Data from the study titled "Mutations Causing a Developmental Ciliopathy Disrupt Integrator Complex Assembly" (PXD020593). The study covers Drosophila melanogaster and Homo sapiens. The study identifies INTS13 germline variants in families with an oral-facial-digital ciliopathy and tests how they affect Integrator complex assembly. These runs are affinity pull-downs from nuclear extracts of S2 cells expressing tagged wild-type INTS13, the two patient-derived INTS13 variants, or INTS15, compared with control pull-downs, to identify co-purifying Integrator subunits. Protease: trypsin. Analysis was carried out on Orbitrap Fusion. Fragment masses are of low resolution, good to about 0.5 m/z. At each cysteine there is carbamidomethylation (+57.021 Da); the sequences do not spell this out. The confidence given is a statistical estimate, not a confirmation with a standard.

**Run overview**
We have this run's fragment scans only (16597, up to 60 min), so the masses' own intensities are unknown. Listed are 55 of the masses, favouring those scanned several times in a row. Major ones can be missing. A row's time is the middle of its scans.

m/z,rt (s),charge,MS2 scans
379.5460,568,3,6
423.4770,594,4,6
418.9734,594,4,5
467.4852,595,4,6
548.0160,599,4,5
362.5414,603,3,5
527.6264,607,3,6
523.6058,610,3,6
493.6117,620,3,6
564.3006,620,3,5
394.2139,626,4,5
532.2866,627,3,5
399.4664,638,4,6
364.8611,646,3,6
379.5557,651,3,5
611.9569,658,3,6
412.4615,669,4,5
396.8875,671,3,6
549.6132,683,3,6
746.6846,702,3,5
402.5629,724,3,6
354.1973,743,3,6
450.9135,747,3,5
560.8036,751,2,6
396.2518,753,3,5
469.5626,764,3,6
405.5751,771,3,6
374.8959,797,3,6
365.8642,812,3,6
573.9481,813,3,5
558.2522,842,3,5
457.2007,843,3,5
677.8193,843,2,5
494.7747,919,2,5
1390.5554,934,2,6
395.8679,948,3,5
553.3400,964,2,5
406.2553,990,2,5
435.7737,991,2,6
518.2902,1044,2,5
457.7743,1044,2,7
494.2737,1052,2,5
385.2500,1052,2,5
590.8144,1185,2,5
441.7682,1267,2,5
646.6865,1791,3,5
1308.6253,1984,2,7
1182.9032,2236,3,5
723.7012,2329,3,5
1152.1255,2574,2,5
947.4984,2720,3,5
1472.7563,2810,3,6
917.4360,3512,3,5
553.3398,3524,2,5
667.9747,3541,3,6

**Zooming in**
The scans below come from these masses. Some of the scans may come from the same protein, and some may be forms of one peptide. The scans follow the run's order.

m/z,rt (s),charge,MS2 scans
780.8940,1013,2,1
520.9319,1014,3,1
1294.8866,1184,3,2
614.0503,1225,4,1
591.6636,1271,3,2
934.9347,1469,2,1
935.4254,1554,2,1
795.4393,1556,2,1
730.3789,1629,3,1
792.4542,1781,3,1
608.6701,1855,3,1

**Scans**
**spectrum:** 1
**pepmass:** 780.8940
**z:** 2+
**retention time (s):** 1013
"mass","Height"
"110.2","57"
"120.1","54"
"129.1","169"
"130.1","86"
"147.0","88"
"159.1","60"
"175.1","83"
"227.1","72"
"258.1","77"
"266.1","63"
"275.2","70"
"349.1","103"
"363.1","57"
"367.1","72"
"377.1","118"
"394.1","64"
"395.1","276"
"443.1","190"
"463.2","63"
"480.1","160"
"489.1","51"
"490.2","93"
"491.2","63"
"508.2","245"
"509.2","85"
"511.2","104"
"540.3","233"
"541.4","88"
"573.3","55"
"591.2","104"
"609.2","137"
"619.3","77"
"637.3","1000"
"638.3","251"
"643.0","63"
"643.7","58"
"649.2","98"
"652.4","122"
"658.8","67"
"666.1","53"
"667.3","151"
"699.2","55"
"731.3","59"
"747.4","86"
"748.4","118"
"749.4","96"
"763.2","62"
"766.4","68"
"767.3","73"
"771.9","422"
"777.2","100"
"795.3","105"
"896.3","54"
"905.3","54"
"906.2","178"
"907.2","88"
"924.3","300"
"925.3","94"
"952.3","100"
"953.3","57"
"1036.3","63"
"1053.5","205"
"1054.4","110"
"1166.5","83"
Assignment: EGAHLTWEPPPAQK
ID confidence: confident
Source protein: Host cell factor (Hcf, Q9V4C8)
Peak annotations:
147.0 → y1
275.2 → y2
367.1 → a4
377.1 → b4-H2O
395.1 → b4
443.1 → y4
480.1 → a5
490.2 → b5-H2O
508.2 → b5
509.2 → b5 isotope
511.2 → b9^2+
540.3 → y5
541.4 → y5 isotope
591.2 → b6-H2O
609.2 → b6
619.3 → y6-H2O
637.3 → y6
638.3 → y6 isotope
652.4 → y11^2+
748.4 → y7-H2O
766.4 → y7
767.3 → a7
771.9 → p-H2O^2+
777.2 → b7-H2O
795.3 → b7
896.3 → a8
906.2 → b8-H2O
907.2 → b8-H2O isotope
924.3 → b8
925.3 → b8 isotope
952.3 → y8
953.3 → y8 isotope
1036.3 → y9-NH3
1053.5 → y9
1054.4 → y9 isotope
1166.5 → y10

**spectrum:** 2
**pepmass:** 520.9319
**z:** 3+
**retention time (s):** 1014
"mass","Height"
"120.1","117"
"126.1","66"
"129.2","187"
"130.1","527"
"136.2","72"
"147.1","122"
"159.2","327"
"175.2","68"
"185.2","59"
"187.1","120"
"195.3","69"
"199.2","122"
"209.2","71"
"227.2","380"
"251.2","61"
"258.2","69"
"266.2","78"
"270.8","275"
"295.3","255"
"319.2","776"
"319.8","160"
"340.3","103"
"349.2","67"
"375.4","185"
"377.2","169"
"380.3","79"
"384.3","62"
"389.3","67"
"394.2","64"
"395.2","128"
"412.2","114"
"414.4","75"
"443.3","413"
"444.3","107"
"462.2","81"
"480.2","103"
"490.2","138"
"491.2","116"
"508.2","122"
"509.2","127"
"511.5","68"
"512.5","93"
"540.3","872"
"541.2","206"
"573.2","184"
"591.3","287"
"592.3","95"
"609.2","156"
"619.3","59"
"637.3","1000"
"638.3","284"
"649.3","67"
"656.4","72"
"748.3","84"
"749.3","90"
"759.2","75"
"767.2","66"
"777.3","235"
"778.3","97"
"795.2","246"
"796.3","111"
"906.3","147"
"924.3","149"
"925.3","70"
The same neutral mass as scan 1, at another charge and at about the same time. Shared peaks include that scan's b6, b7, b8, b9^2+, y1, y4, y5 and y6.
Assignment: EGAHLTWEPPPAQK
ID confidence: confident
Source protein: Host cell factor (Hcf, Q9V4C8)
Peak annotations:
147.1 → y1
159.2 → imm W
187.1 → b2
270.8 → y5^2+
319.2 → y6^2+
377.2 → b4-H2O
389.3 → b7-H2O^2+
395.2 → b4
443.3 → y4
444.3 → y4 isotope
480.2 → a5
490.2 → b5-H2O
508.2 → b5
511.5 → b9^2+
540.3 → y5
541.2 → y5 isotope
591.3 → b6-H2O
592.3 → b6-H2O isotope
609.2 → b6
619.3 → y6-H2O
637.3 → y6
638.3 → y6 isotope
748.3 → y7-H2O
749.3 → y7-NH3
795.2 → b7
796.3 → b7 isotope
906.3 → b8-H2O
924.3 → b8
925.3 → b8 isotope

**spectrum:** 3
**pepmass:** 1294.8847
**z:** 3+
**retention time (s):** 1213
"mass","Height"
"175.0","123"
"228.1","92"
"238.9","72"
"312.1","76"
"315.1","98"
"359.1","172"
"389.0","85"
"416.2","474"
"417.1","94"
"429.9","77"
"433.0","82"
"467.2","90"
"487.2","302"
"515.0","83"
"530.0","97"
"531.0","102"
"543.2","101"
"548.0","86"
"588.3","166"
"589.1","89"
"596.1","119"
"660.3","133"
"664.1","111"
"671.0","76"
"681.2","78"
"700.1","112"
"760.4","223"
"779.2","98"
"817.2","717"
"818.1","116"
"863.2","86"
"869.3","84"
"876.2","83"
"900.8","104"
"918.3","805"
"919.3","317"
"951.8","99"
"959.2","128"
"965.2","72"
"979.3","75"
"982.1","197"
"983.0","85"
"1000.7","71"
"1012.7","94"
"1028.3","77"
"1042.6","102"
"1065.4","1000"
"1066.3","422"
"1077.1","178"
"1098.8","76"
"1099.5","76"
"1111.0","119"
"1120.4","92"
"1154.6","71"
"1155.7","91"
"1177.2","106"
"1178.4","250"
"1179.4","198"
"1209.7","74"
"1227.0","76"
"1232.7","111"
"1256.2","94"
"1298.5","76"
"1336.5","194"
Assignment: LSESEGQHGSEENENN(+0.98)GENATSSSASALFTGGDTAGPSR
ID confidence: possible
Runners-up: LSESEGQHGSEENEN(+0.98)NGENATSSSASALFTGGDTAGPSR [unlikely]; LSESEGQHGSEEN(+0.98)ENNGENATSSSASALFTGGDTAGPSR [unlikely]; LSESEGQHGSEENENNGEN(+0.98)ATSSSASALFTGGDTAGPSR [unlikely]
Source protein: Host cell factor (Hcf, Q9V4C8), if the peptide is right
Peak annotations, taking the likeliest candidate:
175.0 → y1
312.1 → b3-H2O
359.1 → y3
416.2 → y4
487.2 → y5
588.3 → y6
760.4 → y8
817.2 → y9
818.1 → y9 isotope
900.8 → b17^2+
918.3 → y10
919.3 → y10 isotope
1042.6 → y22^2+
1065.4 → y11
1066.3 → y11 isotope
1098.8 → b21-H2O^2+
1178.4 → y12
1179.4 → y12 isotope
1336.5 → y14

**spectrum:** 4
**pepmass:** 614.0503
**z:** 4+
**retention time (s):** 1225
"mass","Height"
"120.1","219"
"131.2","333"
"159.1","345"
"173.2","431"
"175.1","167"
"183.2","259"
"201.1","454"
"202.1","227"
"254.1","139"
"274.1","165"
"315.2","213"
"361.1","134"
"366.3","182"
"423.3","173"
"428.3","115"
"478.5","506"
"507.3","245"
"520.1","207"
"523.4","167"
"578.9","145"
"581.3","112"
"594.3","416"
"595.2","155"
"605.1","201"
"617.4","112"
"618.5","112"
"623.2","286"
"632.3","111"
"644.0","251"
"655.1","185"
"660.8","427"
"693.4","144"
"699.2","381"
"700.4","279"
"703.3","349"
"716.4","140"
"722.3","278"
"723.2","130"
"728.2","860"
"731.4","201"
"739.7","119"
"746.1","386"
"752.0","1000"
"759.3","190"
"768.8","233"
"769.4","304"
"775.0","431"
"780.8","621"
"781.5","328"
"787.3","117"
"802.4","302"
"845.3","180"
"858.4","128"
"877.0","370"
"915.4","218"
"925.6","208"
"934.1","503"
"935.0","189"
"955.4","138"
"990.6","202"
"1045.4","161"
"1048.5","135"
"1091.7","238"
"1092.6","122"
Assignment: ISASDLNSEHIIQAENHSFANR
ID confidence: confident
Source protein: Host cell factor (Hcf, Q9V4C8)
Peak annotations:
120.1 → imm F
173.2 → a2
175.1 → y1
183.2 → b2-H2O
201.1 → b2
254.1 → b3-H2O or y4^2+
366.3 → y6^2+
423.3 → y7^2+
507.3 → y4
523.4 → y9^2+
594.3 → y5
595.2 → y5 isotope
623.2 → y16^3+
644.0 → y11^2+
660.8 → y17^3+
699.2 → y18^3+
728.2 → y19^3+
731.4 → y6
752.0 → y20^3+
768.8 → y13^2+
780.8 → y21^3+
845.3 → y7
877.0 → y15^2+
934.1 → y16^2+
990.6 → y17^2+
1045.4 → y9
1048.5 → y18^2+
1091.7 → y19^2+

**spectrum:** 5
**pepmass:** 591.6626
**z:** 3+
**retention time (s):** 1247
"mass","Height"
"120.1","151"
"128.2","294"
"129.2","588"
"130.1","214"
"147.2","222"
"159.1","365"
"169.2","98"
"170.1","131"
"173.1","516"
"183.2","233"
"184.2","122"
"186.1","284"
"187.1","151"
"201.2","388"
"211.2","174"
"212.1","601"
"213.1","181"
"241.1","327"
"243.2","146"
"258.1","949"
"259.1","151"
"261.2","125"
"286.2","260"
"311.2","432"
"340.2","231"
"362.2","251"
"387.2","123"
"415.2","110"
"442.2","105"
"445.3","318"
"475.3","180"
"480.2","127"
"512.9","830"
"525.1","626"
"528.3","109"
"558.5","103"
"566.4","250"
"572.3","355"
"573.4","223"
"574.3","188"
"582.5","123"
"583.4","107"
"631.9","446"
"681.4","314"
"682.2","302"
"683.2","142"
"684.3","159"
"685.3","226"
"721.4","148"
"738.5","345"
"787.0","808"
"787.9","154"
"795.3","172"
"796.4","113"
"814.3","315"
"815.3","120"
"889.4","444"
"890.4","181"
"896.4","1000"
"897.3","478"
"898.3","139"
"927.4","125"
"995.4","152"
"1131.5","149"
Assignment: VTPNVMGGKPAFVITNK
ID confidence: confident
Source protein: Host cell factor (Hcf, Q9V4C8)
Peak annotations:
120.1 → imm F
129.2 → y1-H2O
147.2 → y1
173.1 → a2
183.2 → b2-H2O
201.2 → b2
243.2 → y2-H2O
261.2 → y2
340.2 → y9^3+
362.2 → y3
445.3 → y8^2+
475.3 → y4
525.1 → y15^3+
566.4 → y11^2+
631.9 → y12^2+
681.4 → y13^2+
721.4 → y6
738.5 → y14^2+
787.0 → y15^2+
814.3 → b16^2+
889.4 → y8
890.4 → y8 isotope
1131.5 → y11

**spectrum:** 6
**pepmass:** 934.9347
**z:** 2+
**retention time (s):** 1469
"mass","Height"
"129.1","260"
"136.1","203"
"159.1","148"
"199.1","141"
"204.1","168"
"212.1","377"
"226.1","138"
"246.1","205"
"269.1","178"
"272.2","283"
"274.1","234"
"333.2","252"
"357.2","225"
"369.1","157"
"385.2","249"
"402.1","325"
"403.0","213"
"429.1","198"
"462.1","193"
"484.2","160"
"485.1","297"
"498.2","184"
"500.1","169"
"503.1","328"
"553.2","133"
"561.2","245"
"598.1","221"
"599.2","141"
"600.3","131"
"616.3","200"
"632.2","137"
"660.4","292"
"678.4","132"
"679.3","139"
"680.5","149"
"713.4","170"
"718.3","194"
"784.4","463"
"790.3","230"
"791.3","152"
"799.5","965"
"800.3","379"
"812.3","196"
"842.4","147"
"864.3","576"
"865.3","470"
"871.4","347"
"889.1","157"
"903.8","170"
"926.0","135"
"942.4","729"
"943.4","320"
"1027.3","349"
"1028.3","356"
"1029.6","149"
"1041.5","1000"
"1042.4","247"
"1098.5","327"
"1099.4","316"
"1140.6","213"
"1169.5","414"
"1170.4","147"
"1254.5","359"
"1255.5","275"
Assignment: GDVPNGCAAYGFVVEGTR
ID confidence: confident
Source protein: Host cell factor (Hcf, Q9V4C8)
Peak annotations:
136.1 → imm Y
272.2 → b3
333.2 → y3
369.1 → b4
462.1 → y4
561.2 → y5
660.4 → y6
790.3 → y7-NH3 or y15-H2O^2+
799.5 → y15^2+
842.4 → b9
864.3 → y8
926.0 → p-H2O^2+
1027.3 → y9
1098.5 → y10
1169.5 → y11
1170.4 → y11 isotope

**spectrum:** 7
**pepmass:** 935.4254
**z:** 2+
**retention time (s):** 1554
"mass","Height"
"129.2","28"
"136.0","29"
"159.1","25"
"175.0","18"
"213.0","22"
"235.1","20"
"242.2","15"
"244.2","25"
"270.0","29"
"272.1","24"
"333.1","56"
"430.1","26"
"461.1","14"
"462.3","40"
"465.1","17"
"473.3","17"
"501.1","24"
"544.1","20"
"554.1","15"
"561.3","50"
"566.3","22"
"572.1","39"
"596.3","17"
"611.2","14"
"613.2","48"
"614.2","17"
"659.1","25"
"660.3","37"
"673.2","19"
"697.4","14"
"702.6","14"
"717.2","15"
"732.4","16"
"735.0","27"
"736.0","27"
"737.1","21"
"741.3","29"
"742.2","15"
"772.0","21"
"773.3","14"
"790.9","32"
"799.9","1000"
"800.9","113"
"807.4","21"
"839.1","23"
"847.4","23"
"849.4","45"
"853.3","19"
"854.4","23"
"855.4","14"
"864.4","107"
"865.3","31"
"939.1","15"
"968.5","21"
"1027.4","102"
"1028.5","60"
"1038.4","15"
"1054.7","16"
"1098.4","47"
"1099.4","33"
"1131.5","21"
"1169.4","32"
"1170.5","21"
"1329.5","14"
Relative to scan 6, the neutral mass is about 0.98 Da heavier. Shared peaks include that scan's y4, y5, y6, y8, y9, y10, y11 and y15^2+.
Assignment: GDVPN(+0.98)GCAAYGFVVEGTR
ID confidence: probable
Source protein: Host cell factor (Hcf, Q9V4C8)
Peak annotations:
136.0 → imm Y
175.0 → y1
244.2 → a3
272.1 → b3
333.1 → y3
462.3 → y4
561.3 → y5
660.3 → y6
799.9 → y15^2+
807.4 → y7
847.4 → y8-NH3
849.4 → y16^2+
864.4 → y8
865.3 → y8 isotope
1027.4 → y9
1028.5 → y9 isotope
1098.4 → y10
1099.4 → y10 isotope
1169.4 → y11
1170.5 → y11 isotope

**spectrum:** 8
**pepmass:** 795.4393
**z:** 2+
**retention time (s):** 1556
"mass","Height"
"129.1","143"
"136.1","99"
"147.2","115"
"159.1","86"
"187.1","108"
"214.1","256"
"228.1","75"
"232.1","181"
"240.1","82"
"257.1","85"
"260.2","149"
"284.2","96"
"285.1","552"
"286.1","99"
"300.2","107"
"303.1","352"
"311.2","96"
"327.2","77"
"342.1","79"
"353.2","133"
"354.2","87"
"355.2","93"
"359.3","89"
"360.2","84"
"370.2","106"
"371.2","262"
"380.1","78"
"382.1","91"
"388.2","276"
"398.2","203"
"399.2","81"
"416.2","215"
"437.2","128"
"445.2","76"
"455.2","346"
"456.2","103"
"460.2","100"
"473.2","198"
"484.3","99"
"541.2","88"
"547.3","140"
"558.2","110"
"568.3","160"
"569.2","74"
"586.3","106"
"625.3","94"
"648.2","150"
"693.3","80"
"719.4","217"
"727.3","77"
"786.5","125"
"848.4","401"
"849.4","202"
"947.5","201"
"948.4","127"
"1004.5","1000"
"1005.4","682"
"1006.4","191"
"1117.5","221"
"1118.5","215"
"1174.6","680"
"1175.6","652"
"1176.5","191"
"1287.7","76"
Assignment: SGSALGLGVEATSTVLK
ID confidence: confident
Source protein: Host cell factor (Hcf, Q9V4C8)
Peak annotations:
147.2 → y1
232.1 → b3
260.2 → y2
285.1 → b4-H2O
303.1 → b4
342.1 → y3-NH3
359.3 → y3
388.2 → a5
398.2 → b5-H2O
416.2 → b5
445.2 → a6
455.2 → b6-H2O
456.2 → b6-H2O isotope
460.2 → y4
473.2 → b6
547.3 → y5
558.2 → a7
568.3 → b7-H2O
586.3 → b7
625.3 → b8-H2O
648.2 → y6
719.4 → y7
786.5 → p-H2O^2+
848.4 → y8
849.4 → y8 isotope
947.5 → y9
948.4 → y9 isotope
1004.5 → y10
1005.4 → y10 isotope
1117.5 → y11
1174.6 → y12
1287.7 → y13

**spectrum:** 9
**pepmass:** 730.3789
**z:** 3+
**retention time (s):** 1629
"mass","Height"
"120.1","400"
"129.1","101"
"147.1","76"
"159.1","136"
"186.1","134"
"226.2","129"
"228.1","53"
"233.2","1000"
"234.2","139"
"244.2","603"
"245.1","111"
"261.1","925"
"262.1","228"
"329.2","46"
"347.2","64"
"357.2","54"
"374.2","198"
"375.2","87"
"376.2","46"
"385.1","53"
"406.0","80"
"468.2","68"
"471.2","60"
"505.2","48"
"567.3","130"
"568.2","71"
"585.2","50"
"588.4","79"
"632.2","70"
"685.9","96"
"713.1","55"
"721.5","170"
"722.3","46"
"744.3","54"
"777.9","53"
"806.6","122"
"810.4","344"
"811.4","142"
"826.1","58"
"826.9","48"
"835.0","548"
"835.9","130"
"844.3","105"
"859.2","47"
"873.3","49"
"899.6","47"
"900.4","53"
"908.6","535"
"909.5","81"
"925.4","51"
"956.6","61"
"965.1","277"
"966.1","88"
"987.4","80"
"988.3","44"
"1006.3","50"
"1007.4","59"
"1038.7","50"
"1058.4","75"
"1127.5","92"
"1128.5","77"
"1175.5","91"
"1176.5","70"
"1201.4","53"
Assignment: IFLFGGLANESDDPKNNIPK
ID confidence: confident
Source protein: Host cell factor (Hcf, Q9V4C8)
Peak annotations:
120.1 → imm F
129.1 → y1-H2O
147.1 → y1
226.2 → y2-H2O
233.2 → a2
244.2 → y2
261.1 → b2
374.2 → b3
471.2 → y4
567.3 → y5-H2O
585.2 → y5
685.9 → y12^2+
721.5 → y13^2+
777.9 → y14^2+
806.6 → y15^2+
810.4 → y7
811.4 → y7 isotope
835.0 → y16^2+
908.6 → y17^2+
925.4 → y8
965.1 → y18^2+
1038.7 → y19^2+
1127.5 → y10
1128.5 → y10 isotope

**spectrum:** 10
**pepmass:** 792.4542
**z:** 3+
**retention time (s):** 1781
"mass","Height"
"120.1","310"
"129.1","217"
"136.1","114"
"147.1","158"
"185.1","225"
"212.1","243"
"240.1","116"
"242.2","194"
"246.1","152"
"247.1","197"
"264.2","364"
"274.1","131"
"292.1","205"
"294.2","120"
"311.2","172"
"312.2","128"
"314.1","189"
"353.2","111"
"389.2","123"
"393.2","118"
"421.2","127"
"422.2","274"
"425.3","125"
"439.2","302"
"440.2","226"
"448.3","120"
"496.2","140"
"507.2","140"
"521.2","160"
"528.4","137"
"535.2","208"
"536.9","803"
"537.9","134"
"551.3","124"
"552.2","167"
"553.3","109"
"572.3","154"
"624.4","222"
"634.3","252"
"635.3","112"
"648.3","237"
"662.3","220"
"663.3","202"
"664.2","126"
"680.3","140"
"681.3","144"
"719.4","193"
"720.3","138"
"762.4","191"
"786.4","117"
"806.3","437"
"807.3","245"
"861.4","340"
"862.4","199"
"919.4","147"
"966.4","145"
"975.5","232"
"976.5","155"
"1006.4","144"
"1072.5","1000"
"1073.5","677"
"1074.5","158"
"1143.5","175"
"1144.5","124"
Assignment: QYFIQKPLTLAPNVQLQFVK
ID confidence: confident
Source protein: Host cell factor (Hcf, Q9V4C8)
Peak annotations:
120.1 → imm F
129.1 → y1-H2O
136.1 → imm Y
147.1 → y1
246.1 → y2
264.2 → a2
292.1 → b2
393.2 → y3
422.2 → b3-NH3
439.2 → b3
521.2 → y4
535.2 → b4-NH3
536.9 → y9^2+
552.2 → b4
572.3 → y10^2+
634.3 → y5
635.3 → y5 isotope
662.3 → b5-H2O
680.3 → b5
762.4 → y6
786.4 → p-H2O^3+
861.4 → y7
862.4 → y7 isotope
975.5 → y8
976.5 → y8 isotope
1072.5 → y9
1073.5 → y9 isotope
1143.5 → y10
1144.5 → y10 isotope

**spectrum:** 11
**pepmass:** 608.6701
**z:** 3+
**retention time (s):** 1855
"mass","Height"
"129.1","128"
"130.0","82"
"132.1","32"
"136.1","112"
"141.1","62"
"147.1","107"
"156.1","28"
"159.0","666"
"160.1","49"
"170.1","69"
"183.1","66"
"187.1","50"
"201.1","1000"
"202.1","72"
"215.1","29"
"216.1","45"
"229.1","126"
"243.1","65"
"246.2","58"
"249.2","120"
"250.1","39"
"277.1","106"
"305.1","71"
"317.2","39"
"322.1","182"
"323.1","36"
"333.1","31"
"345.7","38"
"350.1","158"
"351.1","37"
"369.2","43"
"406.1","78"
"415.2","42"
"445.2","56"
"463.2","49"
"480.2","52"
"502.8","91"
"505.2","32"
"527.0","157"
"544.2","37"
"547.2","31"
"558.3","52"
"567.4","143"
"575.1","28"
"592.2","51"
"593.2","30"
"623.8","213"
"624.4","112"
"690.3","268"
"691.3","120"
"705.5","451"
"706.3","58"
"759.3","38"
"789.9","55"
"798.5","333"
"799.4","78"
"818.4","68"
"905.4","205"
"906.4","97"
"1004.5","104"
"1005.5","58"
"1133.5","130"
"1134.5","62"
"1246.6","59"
Assignment: DLWYLEVSKPLYAVK
ID confidence: confident
Source protein: Host cell factor (Hcf, Q9V4C8)
Peak annotations:
129.1 → y1-H2O
136.1 → imm Y
147.1 → y1
159.0 → imm W
201.1 → a2
229.1 → b2 or y2-NH3
246.2 → y2
317.2 → y3
345.7 → y6^2+
415.2 → b3
463.2 → y4-NH3
480.2 → y4
502.8 → y9^2+
558.3 → y10-H2O^2+
567.4 → y10^2+
623.8 → y11^2+
690.3 → y6
705.5 → y12^2+
798.5 → y13^2+
818.4 → y7
905.4 → y8
906.4 → y8 isotope
1004.5 → y9
1005.5 → y9 isotope
1133.5 → y10
1134.5 → b9
1246.6 → y11

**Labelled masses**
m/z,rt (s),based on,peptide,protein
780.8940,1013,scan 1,EGAHLTWEPPPAQK,Hcf
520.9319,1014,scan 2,EGAHLTWEPPPAQK,Hcf
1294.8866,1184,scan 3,LSESEGQHGSEENENN(+0.98)GENATSSSASALFTGGDTAGPSR (uncertain),"Hcf, if the peptide is right"
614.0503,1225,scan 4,ISASDLNSEHIIQAENHSFANR,Hcf
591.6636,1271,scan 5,VTPNVMGGKPAFVITNK,Hcf
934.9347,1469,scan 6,GDVPNGCAAYGFVVEGTR,Hcf
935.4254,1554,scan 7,GDVPN(+0.98)GCAAYGFVVEGTR,Hcf
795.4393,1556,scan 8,SGSALGLGVEATSTVLK,Hcf
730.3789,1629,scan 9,IFLFGGLANESDDPKNNIPK,Hcf
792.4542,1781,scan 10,QYFIQKPLTLAPNVQLQFVK,Hcf
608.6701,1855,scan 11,DLWYLEVSKPLYAVK,Hcf

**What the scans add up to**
- Scans 1, 2, 4, 5, 6, 7, 8, 9, 10 and 11: 8 peptides of Host cell factor (Hcf, Q9V4C8). These scans cover residues 17-38, 117-134, 190-209, 396-410, 477-493, 689-708, 794-810 and 1358-1371 of its 1500 residues. Scan 3 may belong here too.